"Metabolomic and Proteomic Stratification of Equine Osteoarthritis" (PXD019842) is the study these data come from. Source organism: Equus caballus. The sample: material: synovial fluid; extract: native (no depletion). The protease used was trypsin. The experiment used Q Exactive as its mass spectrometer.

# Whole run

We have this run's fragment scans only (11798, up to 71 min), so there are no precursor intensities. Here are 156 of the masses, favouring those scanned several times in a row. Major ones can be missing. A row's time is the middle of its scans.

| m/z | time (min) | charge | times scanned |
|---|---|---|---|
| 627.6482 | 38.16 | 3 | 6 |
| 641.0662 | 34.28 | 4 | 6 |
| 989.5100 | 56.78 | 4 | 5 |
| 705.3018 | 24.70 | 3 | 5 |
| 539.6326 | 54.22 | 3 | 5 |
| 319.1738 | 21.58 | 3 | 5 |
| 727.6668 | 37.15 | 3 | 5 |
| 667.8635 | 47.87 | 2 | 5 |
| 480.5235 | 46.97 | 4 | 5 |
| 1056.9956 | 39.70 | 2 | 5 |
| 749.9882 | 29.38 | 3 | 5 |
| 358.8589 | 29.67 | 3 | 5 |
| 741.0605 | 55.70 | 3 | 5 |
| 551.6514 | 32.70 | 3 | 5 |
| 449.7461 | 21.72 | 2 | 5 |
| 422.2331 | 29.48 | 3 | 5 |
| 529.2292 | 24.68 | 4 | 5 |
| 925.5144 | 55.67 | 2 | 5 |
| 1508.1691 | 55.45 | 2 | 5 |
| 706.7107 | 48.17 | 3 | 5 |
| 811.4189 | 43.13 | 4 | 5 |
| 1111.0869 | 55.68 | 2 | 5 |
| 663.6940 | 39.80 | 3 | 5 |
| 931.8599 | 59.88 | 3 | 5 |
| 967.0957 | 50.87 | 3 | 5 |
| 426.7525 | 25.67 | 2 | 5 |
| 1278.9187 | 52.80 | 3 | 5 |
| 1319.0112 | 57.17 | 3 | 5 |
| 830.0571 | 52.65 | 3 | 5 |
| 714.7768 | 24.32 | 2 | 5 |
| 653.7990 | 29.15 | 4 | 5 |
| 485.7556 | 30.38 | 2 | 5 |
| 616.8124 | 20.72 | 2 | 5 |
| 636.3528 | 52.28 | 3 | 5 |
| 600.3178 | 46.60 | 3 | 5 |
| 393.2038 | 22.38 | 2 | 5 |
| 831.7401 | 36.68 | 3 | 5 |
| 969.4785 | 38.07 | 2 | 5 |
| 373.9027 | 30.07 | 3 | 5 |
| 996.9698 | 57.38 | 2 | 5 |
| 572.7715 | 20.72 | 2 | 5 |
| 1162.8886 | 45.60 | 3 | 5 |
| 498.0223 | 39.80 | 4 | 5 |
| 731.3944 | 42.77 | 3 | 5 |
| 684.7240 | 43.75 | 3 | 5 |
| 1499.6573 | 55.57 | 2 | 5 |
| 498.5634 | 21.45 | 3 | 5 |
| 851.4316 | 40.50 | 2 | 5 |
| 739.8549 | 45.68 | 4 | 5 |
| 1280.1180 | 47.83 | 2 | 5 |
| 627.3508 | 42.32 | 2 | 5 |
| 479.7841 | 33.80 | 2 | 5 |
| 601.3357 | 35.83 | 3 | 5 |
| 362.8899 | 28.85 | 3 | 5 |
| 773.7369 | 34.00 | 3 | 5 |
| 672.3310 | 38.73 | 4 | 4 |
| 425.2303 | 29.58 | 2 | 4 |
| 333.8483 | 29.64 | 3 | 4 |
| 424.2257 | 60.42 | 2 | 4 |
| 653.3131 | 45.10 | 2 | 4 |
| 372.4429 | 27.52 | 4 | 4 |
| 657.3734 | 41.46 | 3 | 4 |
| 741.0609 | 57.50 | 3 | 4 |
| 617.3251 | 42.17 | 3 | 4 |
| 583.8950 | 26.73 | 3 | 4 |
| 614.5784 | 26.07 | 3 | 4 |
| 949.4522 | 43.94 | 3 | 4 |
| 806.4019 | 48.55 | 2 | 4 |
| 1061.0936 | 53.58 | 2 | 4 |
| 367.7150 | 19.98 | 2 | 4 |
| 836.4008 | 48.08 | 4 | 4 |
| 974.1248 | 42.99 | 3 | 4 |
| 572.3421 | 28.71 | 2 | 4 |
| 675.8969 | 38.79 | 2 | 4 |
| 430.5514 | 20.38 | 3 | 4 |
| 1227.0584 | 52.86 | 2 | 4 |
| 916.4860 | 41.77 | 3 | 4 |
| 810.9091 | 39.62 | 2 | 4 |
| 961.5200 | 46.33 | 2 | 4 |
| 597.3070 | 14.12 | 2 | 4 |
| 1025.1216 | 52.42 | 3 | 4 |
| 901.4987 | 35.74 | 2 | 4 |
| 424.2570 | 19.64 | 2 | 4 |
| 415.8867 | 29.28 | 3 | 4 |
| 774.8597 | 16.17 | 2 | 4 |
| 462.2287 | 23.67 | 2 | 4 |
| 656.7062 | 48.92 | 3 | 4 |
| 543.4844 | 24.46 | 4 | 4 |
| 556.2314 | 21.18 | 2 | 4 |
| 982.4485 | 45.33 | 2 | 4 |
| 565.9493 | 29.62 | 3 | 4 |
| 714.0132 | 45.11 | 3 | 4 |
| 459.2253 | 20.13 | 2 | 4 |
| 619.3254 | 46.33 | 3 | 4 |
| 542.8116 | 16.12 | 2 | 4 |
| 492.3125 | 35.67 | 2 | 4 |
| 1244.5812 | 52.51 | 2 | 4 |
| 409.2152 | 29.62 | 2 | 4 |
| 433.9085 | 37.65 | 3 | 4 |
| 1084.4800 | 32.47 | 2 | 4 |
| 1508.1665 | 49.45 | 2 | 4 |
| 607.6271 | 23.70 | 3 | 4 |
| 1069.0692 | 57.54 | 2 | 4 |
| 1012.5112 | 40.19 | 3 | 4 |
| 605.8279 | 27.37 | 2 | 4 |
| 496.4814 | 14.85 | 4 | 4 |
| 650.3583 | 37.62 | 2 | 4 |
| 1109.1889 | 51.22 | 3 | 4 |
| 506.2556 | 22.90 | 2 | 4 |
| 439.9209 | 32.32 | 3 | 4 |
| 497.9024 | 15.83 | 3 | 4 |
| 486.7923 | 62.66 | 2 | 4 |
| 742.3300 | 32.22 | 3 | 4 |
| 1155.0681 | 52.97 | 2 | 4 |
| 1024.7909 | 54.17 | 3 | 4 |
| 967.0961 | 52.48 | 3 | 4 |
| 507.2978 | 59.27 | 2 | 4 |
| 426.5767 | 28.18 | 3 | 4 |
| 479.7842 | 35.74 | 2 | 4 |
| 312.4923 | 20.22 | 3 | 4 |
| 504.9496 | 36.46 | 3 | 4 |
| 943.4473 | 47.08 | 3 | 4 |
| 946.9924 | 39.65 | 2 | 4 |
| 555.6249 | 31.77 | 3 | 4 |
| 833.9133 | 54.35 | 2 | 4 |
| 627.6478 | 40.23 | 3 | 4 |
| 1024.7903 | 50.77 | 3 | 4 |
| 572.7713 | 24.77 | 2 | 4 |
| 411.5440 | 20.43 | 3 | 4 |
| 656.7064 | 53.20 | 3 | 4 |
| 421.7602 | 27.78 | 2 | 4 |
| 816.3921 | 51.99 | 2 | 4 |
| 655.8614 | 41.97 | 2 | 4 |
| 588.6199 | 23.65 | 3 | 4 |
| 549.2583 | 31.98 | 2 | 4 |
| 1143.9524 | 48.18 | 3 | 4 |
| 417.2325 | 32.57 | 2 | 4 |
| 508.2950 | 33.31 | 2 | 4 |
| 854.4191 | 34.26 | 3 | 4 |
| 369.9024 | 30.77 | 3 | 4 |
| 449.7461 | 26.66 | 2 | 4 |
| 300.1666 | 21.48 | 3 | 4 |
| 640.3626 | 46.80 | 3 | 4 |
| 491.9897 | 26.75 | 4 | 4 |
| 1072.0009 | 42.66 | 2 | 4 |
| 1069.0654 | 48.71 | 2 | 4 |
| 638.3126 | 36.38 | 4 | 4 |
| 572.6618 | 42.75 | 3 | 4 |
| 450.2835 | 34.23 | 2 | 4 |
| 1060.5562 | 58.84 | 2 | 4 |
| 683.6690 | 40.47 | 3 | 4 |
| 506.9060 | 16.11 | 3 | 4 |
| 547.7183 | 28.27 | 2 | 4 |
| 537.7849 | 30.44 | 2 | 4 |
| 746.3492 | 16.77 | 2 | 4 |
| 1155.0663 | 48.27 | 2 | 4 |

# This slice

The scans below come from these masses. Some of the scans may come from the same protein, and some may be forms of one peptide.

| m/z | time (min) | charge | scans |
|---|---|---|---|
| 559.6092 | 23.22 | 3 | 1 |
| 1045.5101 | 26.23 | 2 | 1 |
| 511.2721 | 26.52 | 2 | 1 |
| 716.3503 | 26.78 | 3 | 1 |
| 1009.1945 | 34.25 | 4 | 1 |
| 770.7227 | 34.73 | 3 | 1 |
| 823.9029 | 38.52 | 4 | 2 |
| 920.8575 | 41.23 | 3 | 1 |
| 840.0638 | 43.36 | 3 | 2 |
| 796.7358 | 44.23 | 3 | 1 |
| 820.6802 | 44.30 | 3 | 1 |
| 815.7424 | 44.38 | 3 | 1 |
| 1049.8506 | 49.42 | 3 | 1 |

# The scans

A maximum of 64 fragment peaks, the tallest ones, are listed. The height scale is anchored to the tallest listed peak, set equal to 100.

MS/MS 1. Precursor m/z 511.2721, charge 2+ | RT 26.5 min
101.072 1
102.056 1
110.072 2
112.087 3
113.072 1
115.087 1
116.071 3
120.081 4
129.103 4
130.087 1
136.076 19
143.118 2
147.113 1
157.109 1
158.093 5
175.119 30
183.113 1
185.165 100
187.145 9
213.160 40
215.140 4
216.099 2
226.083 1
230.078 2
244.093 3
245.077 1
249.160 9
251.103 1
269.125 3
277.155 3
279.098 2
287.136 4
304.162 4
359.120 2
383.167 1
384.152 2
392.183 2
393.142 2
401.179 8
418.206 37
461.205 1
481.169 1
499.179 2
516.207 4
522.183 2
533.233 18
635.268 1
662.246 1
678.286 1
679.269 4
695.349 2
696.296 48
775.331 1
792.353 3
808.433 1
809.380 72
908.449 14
Sequences that fit:
* VLIYDNER (very high)
Protein: Citron rho-interacting serine/threonine kinase (CIT, A0A3Q2HN58)
Peak assignments: 102.056 (imm. E) | 112.087 (imm. R-NH3) | 136.076 (imm. Y) | 157.109 (y1-H2O) | 158.093 (y1-NH3) | 175.119 (y1) | 185.165 (a2) | 213.160 (b2) | 216.099 (internal-NE-CO) | 226.083 (internal-NE-H2O) | 230.078 (internal-DN) | 244.093 (internal-NE) | 249.160 (internal-IY-CO) | 251.103 (internal-YD-CO) | 277.155 (internal-IY) | 279.098 (internal-YD) | 287.136 (y2-NH3) | 304.162 (y2) | 359.120 (internal-DNE) | 392.183 (internal-IYD) | 393.142 (internal-YDN) | 401.179 (y3-NH3) | 418.206 (y3) | 516.207 (y4-NH3) | 522.183 (internal-YDNE) | 533.233 (y4) | 678.286 (y5-H2O) | 679.269 (y5-NH3) | 696.296 (y5) | 792.353 (y6-NH3) | 809.380 (y6)

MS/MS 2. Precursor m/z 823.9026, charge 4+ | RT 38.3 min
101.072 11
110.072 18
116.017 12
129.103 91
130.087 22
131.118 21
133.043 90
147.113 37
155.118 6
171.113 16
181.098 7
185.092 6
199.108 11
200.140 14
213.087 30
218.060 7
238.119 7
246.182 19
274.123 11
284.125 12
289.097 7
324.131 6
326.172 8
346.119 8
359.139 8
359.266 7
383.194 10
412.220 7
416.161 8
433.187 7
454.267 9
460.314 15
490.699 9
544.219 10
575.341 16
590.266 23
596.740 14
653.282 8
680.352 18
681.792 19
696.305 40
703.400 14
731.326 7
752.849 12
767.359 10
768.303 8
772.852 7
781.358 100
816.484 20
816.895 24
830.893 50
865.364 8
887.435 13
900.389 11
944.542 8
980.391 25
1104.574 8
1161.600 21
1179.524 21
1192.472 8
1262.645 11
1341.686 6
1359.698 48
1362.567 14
Sequences that fit:
* KAPDAGGC(cam)VHADPDLGVLC(cam)PTGC(cam)QLQDTLVK (very high)
Protein: Fibrinogen beta chain (FGB, F6PH38)
Peak assignments: 101.072 (imm. Q) | 110.072 (imm. H) | 129.103 (y1-H2O) | 130.087 (y1-NH3) | 133.043 (imm. C(cam)) | 147.113 (y1) | 171.113 (internal-LG) | 181.098 (internal-PT-H2O) | 185.092 (internal-PD-CO) | 199.108 (internal-PT) | 200.140 (b2) | 213.087 (internal-PD) | 218.060 (internal-GC(cam)) | 246.182 (y2) | 274.123 (internal-LC(cam)) | 284.125 (internal-APD) | 289.097 (internal-C(cam)Q) | 324.131 (internal-HAD) | 326.172 (internal-PDL) | 346.119 (internal-GC(cam)Q) | 359.139 (internal-C(cam)PT) | 359.266 (y3) | 383.194 (internal-PDLG) | 412.220 (b4) | 416.161 (internal-C(cam)PTG) | 460.314 (y4) | 544.219 (internal-PTGC(cam)Q) | 575.341 (y5) | 590.266 (b12(2+)) | 680.352 (y12(2+)) | 696.305 (b14(2+)) | 703.400 (y6) | 752.849 (b15(2+)) | 772.852 (b16-NH3(2+)) | 781.358 (b16(2+)) | 816.484 (y7) | 830.893 (b17(2+)) | 887.435 (b18(2+)) | 944.542 (y8) | 1104.574 (y9) | 1161.600 (y10) | 1179.524 (b12) | 1262.645 (y11) | 1341.686 (y12-H2O) | 1359.698 (y12)

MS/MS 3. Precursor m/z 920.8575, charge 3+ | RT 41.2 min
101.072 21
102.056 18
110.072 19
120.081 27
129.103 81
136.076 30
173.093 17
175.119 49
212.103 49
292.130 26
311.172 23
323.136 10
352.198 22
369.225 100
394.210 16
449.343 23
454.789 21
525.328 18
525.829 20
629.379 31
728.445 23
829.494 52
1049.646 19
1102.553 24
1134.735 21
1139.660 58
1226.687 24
Sequences that fit:
* KVEVRPQVLIQDESPNVTVFIPPR (high)
Protein: Ig mu chain C region (IGHM, A0A3Q2H908)
Peak assignments: 101.072 (imm. Q) | 102.056 (imm. E) | 120.081 (imm. F) | 175.119 (y1) | 212.103 (internal-PN) | 311.172 (internal-PNV) | 352.198 (y3-NH3) | 369.225 (y3) | 525.328 (b9(2+)) | 525.829 (b9(2+) M+1) | 629.379 (y5) | 728.445 (y6) | 829.494 (y7) | 1049.646 (b9) | 1139.660 (y10) | 1226.687 (y11)

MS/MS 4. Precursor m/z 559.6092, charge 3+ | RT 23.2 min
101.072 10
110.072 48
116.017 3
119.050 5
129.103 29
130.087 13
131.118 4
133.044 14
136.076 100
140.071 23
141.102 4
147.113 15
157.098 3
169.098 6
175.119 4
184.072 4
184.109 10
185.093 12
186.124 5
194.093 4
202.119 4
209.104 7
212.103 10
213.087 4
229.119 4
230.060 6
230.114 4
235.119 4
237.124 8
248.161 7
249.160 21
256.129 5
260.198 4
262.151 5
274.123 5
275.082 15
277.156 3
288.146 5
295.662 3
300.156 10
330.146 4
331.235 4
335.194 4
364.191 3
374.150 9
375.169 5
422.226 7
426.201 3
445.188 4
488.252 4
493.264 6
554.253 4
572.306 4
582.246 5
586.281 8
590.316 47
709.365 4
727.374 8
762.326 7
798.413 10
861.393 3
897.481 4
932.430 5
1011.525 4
Sequences that fit:
* QTYIC(cam)NVAHPASSTK (very high)
Protein: Immunoglobulin heavy constant mu (IGHM, A0A5F5PLA4)
Peak assignments: 101.072 (a1) | 110.072 (imm. H) | 129.103 (y1-H2O) | 130.087 (y1-NH3) | 133.044 (imm. C(cam)) | 136.076 (imm. Y) | 141.102 (internal-PA-CO) | 147.113 (y1) | 169.098 (internal-PA) | 202.119 (a2) | 209.104 (internal-AH) | 212.103 (b2-H2O) | 213.087 (b2-NH3) | 230.114 (b2) | 235.119 (internal-HP) | 248.161 (y2) | 249.160 (internal-YI-CO) | 256.129 (internal-PAS) | 274.123 (internal-IC(cam)) | 275.082 (internal-C(cam)N) | 277.156 (internal-YI) | 295.662 (y6(2+)) | 335.194 (y3) | 364.191 (y7(2+)) | 374.150 (internal-C(cam)NV) | 375.169 (b3-H2O) | 422.226 (y4) | 445.188 (internal-C(cam)NVA) | 488.252 (b4-H2O) | 493.264 (y5) | 572.306 (y6-H2O) | 586.281 (y11(2+)) | 590.316 (y6) | 709.365 (y7-H2O) | 727.374 (y7) | 762.326 (b6-H2O) | 798.413 (y8) | 861.393 (b7-H2O) | 897.481 (y9) | 932.430 (b8-H2O) | 1011.525 (y10)

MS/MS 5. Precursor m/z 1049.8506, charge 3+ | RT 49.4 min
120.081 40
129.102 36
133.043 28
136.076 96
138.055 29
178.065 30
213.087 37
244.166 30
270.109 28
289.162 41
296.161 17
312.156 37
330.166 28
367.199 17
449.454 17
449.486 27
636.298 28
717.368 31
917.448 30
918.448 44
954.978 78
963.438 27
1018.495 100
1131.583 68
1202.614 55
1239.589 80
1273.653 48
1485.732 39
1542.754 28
Sequences that fit:
* KSDLFQEDLYPPTAGPDAALTAEEWLGGR (high)
Protein: Coronin (CORO1A, F6Q6X3)
Peak assignments: 120.081 (imm. F) | 136.076 (imm. Y) | 213.087 (internal-PD) | 270.109 (internal-GPD) | 289.162 (y3) | 296.161 (b5(2+)) | 367.199 (internal-PPTA) | 717.368 (y6) | 917.448 (y8) | 954.978 (y19(2+)) | 963.438 (b8) | 1018.495 (y9) | 1131.583 (y10) | 1202.614 (y11) | 1239.589 (b10) | 1273.653 (y12) | 1485.732 (y14) | 1542.754 (y15)

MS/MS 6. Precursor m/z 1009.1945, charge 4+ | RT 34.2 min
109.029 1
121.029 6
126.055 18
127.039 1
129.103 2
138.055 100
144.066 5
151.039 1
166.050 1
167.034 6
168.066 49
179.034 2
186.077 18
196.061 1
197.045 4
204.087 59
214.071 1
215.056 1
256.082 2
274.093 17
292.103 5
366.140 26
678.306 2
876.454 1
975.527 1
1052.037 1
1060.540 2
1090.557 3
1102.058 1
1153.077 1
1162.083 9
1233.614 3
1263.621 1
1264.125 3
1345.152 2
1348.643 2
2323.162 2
Sequences that fit: unidentified

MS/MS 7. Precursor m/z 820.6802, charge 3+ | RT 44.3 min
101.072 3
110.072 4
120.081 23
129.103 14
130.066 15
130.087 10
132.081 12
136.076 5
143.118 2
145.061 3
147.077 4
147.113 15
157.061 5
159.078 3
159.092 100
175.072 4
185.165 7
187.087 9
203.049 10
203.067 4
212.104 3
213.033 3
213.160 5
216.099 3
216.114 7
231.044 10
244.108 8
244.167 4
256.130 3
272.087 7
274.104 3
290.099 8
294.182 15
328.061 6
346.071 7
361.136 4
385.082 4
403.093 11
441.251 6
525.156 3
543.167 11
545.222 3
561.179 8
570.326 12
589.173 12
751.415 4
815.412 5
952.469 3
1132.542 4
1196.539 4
Sequences that fit:
* C(pyrocam)SDGWSSDATTLDEHGAM(ox)VFFK (low)
Protein: Hemopexin (HPX, F6X1I8), if the peptide is right
Peak assignments: 110.072 (imm. H) | 120.081 (imm. F) | 129.103 (y1-H2O) | 130.087 (y1-NH3) | 147.077 (internal-SS-CO) | 147.113 (y1) | 157.061 (internal-SS-H2O) | 159.092 (imm. W) | 175.072 (internal-SS) | 203.049 (a2) | 203.067 (internal-SD) | 213.033 (b2-H2O) | 216.114 (internal-GW-CO) | 231.044 (b2) | 244.108 (internal-GW) | 272.087 (internal-SSD-H2O) | 274.104 (internal-SDA) | 290.099 (internal-SSD) | 294.182 (y2) | 328.061 (b3-H2O) | 346.071 (b3) | 361.136 (internal-SSDA) | 385.082 (b4-H2O) | 403.093 (b4) | 441.251 (y3) | 561.179 (a5) | 589.173 (b5) | 751.415 (y7-CH4SO) | 815.412 (y7) | 952.469 (y8) | 1132.542 (y10-CH4SO) | 1196.539 (y10)

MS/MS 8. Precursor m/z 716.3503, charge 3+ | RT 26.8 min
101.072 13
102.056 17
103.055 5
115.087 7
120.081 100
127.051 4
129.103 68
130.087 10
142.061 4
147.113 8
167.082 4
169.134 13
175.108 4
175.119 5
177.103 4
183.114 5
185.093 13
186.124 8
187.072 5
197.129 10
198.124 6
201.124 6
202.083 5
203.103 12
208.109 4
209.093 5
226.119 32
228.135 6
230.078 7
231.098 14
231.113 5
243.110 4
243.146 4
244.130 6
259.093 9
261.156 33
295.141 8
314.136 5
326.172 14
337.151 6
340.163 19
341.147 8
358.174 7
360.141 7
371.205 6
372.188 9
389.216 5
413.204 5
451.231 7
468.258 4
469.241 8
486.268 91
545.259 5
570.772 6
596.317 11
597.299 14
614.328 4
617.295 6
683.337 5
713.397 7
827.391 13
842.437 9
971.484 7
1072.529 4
Sequences that fit:
* (cam)-DGKPVESGFTTEEVQPQNK (moderate)
Protein: Ig mu chain C region (IGHM, A0A3Q2H908), if the peptide is right
Peak assignments: 101.072 (imm. Q) | 102.056 (imm. E) | 120.081 (imm. F) | 129.103 (y1-H2O) | 130.087 (y1-NH3) | 147.113 (y1) | 169.134 (internal-PV-CO) | 175.108 (internal-TT-CO) | 185.093 (internal-TT-H2O) | 186.124 (internal-GK) | 197.129 (internal-PV) | 198.124 (internal-QP-CO) | 202.083 (a2) | 203.103 (internal-TT) | 226.119 (internal-QP) | 228.135 (internal-VQ) | 230.078 (b2) | 231.098 (internal-TE) | 243.110 (internal-QN) | 243.146 (y2-H2O) | 244.130 (y2-NH3) | 259.093 (internal-EE) | 261.156 (y2) | 326.172 (internal-PVE) | 340.163 (b3-H2O) | 341.147 (b3-NH3) | 358.174 (b3) | 360.141 (internal-TEE) | 371.205 (y3-H2O) | 372.188 (y3-NH3) | 389.216 (y3) | 413.204 (internal-PVES) | 468.258 (y4-H2O) | 469.241 (y4-NH3) | 486.268 (y4) | 597.299 (y5-NH3) | 614.328 (y5) | 617.295 (internal-PVESGF) | 683.337 (b6) | 713.397 (y6) | 827.391 (b8) | 842.437 (y7) | 971.484 (y8) | 1072.529 (y9)

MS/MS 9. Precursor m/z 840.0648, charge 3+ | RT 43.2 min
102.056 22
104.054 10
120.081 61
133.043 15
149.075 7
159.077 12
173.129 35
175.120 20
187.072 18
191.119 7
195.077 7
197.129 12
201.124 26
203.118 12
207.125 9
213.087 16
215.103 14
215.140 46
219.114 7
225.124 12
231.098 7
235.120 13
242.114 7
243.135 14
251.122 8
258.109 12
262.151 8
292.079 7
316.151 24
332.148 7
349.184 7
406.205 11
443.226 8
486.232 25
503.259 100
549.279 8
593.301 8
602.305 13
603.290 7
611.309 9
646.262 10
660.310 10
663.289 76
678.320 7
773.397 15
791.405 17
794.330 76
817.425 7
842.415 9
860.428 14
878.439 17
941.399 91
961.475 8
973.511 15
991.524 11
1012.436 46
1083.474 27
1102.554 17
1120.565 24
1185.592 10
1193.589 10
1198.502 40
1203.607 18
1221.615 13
Sequences that fit:
* ELGSPHGISLETVDAAFMC(cam)PGSSR (very high)
Protein: Hemopexin (HPX, F6X1I8)
Peak assignments: 102.056 (a1) | 104.054 (imm. M) | 120.081 (imm. F) | 133.043 (imm. C(cam)) | 159.077 (internal-DA-CO) | 173.129 (internal-IS-CO) | 175.120 (y1) | 187.072 (internal-DA) | 191.119 (internal-AF-CO) | 201.124 (internal-IS) | 207.125 (internal-PH-CO) | 213.087 (internal-ET-H2O) | 215.103 (internal-VD) | 215.140 (a2) | 219.114 (internal-AF) | 225.124 (b2-H2O) | 231.098 (internal-ET) | 235.120 (internal-PH) | 242.114 (internal-GSP) | 243.135 (b2) | 258.109 (internal-DAA) | 262.151 (y2) | 292.079 (internal-MC(cam)) | 316.151 (internal-TVD) | 332.148 (y6(2+)) | 349.184 (y3) | 406.205 (y4) | 486.232 (y5-NH3) | 503.259 (y5) | 602.305 (b12-H2O(2+)) | 603.290 (b6-H2O) | 611.309 (b12(2+)) | 646.262 (y6-NH3) | 660.310 (b7-H2O) | 663.289 (y6) | 678.320 (b7) | 773.397 (b8-H2O) | 791.405 (b8) | 794.330 (y7) | 860.428 (b9-H2O) | 878.439 (b9) | 941.399 (y8) | 973.511 (b10-H2O) | 991.524 (b10) | 1012.436 (y9) | 1083.474 (y10) | 1102.554 (b11-H2O) | 1120.565 (b11) | 1198.502 (y11) | 1203.607 (b12-H2O) | 1221.615 (b12)

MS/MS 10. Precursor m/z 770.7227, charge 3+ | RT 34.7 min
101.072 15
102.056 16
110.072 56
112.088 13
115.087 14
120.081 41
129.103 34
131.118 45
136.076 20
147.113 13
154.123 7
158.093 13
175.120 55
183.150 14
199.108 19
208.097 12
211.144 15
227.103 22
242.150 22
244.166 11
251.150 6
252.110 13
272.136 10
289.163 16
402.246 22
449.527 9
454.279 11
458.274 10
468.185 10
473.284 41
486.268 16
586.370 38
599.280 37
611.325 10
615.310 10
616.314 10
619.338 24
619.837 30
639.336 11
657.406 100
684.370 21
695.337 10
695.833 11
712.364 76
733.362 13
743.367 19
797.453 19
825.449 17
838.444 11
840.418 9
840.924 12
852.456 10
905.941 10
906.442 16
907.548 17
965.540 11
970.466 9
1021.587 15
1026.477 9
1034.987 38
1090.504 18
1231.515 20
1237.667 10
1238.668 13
Sequences that fit: unknown

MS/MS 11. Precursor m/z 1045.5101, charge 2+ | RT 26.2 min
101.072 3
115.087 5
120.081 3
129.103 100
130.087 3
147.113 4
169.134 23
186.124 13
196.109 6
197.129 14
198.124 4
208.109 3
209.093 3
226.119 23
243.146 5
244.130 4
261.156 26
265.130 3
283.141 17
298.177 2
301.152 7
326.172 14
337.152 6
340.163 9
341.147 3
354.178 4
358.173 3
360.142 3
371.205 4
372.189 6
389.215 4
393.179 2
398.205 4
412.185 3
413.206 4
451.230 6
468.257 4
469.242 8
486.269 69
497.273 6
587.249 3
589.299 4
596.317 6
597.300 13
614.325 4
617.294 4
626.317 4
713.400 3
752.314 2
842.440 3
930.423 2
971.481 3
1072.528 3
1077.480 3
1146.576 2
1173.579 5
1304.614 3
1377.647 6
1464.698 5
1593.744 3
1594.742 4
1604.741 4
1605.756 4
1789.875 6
Sequences that fit:
* DGKPVESGFTTEEVQPQNK (very high)
Protein: Ig mu chain C region (IGHM, A0A3Q2H908)
Peak assignments: 101.072 (imm. Q) | 120.081 (imm. F) | 129.103 (y1-H2O) | 130.087 (y1-NH3) | 147.113 (y1) | 169.134 (internal-PV-CO) | 186.124 (internal-GK) | 197.129 (internal-PV) | 198.124 (internal-QP-CO) | 226.119 (internal-QP) | 243.146 (y2-H2O) | 244.130 (y2-NH3) | 261.156 (y2) | 283.141 (b3-H2O) | 301.152 (b3) | 326.172 (internal-PVE) | 340.163 (internal-PQN) | 354.178 (internal-QPQ) | 360.142 (internal-TEE) | 371.205 (y3-H2O) | 372.189 (y3-NH3) | 389.215 (y3) | 393.179 (internal-SGFT) | 398.205 (b4) | 413.206 (internal-PVES) | 468.257 (y4-H2O) | 469.242 (y4-NH3) | 486.269 (y4) | 497.273 (b5) | 597.300 (y5-NH3) | 614.325 (y5) | 617.294 (internal-PVESGF) | 626.317 (b6) | 713.400 (y6) | 842.440 (y7) | 971.481 (y8) | 1072.528 (y9) | 1173.579 (y10) | 1464.698 (y13) | 1593.744 (y14) | 1594.742 (y14 M+1) | 1604.741 (b15) | 1605.756 (b15 M+1) | 1789.875 (y16)

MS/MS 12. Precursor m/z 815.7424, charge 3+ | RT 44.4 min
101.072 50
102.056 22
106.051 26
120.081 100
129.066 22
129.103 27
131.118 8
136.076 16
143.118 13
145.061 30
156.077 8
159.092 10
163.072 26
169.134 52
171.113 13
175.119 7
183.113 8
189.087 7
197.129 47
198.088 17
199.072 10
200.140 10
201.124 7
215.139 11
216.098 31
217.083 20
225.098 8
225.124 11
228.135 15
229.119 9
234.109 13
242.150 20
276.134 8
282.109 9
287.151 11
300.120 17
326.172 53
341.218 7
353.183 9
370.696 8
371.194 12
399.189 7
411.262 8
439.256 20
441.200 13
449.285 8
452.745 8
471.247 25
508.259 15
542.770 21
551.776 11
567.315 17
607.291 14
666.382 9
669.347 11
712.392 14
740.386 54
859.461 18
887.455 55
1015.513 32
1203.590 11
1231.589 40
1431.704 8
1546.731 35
Sequences that fit:
* (cam)-AWRPTAFQSELSDPVELQVAGS (high)
Protein: Alpha-1-B glycoprotein (A1BG, F6VJR6)
Peak assignments: 101.072 (a1) | 102.056 (imm. E) | 106.051 (y1) | 120.081 (imm. F) | 129.066 (b1) | 143.118 (internal-VA-CO) | 145.061 (y2-H2O) | 159.092 (imm. W) | 163.072 (y2) | 169.134 (internal-PV-CO) | 171.113 (internal-VA) | 183.113 (internal-LS-H2O) | 189.087 (internal-SE-CO) | 197.129 (internal-PV) | 199.072 (internal-SE-H2O) | 200.140 (internal-QV-CO) | 201.124 (internal-LS) | 216.098 (y3-H2O) | 217.083 (internal-SE) | 228.135 (internal-QV) | 229.119 (internal-VE) | 234.109 (y3) | 242.150 (internal-LQ) | 276.134 (internal-FQ) | 282.109 (internal-SDP-H2O) | 287.151 (a2) | 300.120 (internal-SDP) | 326.172 (b5-H2O(2+)) | 341.218 (internal-LQV) | 353.183 (internal-ELQ-H2O) | 370.696 (b6(2+)) | 371.194 (internal-ELQ) | 399.189 (internal-SDPV) | 439.256 (internal-PVEL) | 441.200 (internal-DPVE) | 471.247 (b3) | 508.259 (b8(2+)) | 542.770 (b9-H2O(2+)) | 551.776 (b9(2+)) | 567.315 (internal-PVELQ) | 607.291 (b10-H2O(2+)) | 666.382 (internal-PVELQV) | 669.347 (b5) | 712.392 (a6) | 740.386 (b6) | 859.461 (a7) | 887.455 (b7) | 1015.513 (b8) | 1203.590 (a10) | 1231.589 (b10) | 1431.704 (b12) | 1546.731 (b13)

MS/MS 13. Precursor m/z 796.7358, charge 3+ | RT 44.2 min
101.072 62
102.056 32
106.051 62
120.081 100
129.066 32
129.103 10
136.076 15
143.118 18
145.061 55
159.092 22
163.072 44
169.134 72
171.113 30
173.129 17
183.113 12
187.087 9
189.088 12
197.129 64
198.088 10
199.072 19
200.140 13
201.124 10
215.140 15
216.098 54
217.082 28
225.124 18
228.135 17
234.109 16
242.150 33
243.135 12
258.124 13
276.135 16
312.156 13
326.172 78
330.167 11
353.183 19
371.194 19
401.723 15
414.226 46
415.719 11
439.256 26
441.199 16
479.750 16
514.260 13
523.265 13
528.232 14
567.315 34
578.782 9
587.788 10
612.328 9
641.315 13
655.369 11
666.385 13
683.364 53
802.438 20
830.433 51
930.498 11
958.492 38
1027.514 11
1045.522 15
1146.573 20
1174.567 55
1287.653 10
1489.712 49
Compared with scan 12, the neutral mass is about 57.02 Da lighter. The peaks in common include scan 12's y1, y2 and y3. Shifted by that mass: that scan's b3 to 414.226, b5 to 612.328, b6 to 683.364, b7 to 830.433, b8 to 958.492.
Sequences that fit:
* AWRPTAFQSELSDPVELQVAGS (very high)
Protein: Alpha-1-B glycoprotein (A1BG, F6VJR6)
Peak assignments: 101.072 (imm. Q) | 102.056 (imm. E) | 106.051 (y1) | 120.081 (imm. F) | 129.066 (internal-AG) | 143.118 (internal-VA-CO) | 145.061 (y2-H2O) | 159.092 (imm. W) | 163.072 (y2) | 169.134 (internal-PV-CO) | 171.113 (internal-VA) | 173.129 (internal-LS-CO) | 183.113 (internal-LS-H2O) | 189.088 (internal-SE-CO) | 197.129 (internal-PV) | 199.072 (internal-SE-H2O) | 200.140 (internal-QV-CO) | 201.124 (internal-LS) | 215.140 (internal-EL-CO) | 216.098 (y3-H2O) | 217.082 (internal-SE) | 225.124 (internal-EL-H2O) | 228.135 (internal-QV) | 234.109 (y3) | 242.150 (internal-LQ) | 243.135 (internal-EL) | 258.124 (b2) | 276.135 (internal-FQ) | 312.156 (internal-DPV) | 326.172 (internal-PVE) | 330.167 (internal-SEL) | 353.183 (internal-ELQ-H2O) | 371.194 (internal-ELQ) | 414.226 (b3) | 415.719 (b7(2+)) | 439.256 (internal-PVEL) | 441.199 (internal-DPVE) | 479.750 (b8(2+)) | 514.260 (b9-H2O(2+)) | 523.265 (b9(2+)) | 567.315 (internal-PVELQ) | 578.782 (b10-H2O(2+)) | 587.788 (b10(2+)) | 612.328 (b5) | 655.369 (a6) | 666.385 (internal-PVELQV) | 683.364 (b6) | 802.438 (y8) | 830.433 (b7) | 930.498 (a8) | 958.492 (b8) | 1027.514 (b9-H2O) | 1045.522 (b9) | 1146.573 (a10) | 1174.567 (b10) | 1287.653 (b11) | 1489.712 (b13)

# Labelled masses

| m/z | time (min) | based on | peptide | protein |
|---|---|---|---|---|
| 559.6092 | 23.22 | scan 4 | QTYIC(cam)NVAHPASSTK | IGHM |
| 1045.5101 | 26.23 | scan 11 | DGKPVESGFTTEEVQPQNK | IGHM |
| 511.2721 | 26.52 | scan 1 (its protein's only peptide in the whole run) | VLIYDNER | CIT (rests on one peptide) |
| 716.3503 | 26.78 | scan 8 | (cam)-DGKPVESGFTTEEVQPQNK (uncertain) | IGHM, if the peptide is right |
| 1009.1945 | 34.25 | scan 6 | no label | - |
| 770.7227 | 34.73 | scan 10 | no label | - |
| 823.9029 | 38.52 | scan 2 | KAPDAGGC(cam)VHADPDLGVLC(cam)PTGC(cam)QLQDTLVK | FGB |
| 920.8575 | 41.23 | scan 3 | KVEVRPQVLIQDESPNVTVFIPPR | IGHM |
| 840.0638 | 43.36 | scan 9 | ELGSPHGISLETVDAAFMC(cam)PGSSR | HPX |
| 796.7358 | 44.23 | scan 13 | AWRPTAFQSELSDPVELQVAGS | A1BG |
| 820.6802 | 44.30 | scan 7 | C(pyrocam)SDGWSSDATTLDEHGAM(ox)VFFK (only a guess) | HPX, if the peptide is right |
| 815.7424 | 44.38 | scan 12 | (cam)-AWRPTAFQSELSDPVELQVAGS | A1BG |
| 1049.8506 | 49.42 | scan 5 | KSDLFQEDLYPPTAGPDAALTAEEWLGGR | CORO1A |

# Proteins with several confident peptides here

- Scans 3 and 11: 2 peptides of Ig mu chain C region (IGHM, A0A3Q2H908). These scans cover residues 223-246 and 278-296 of its 601 residues. Scan 8 may belong here too.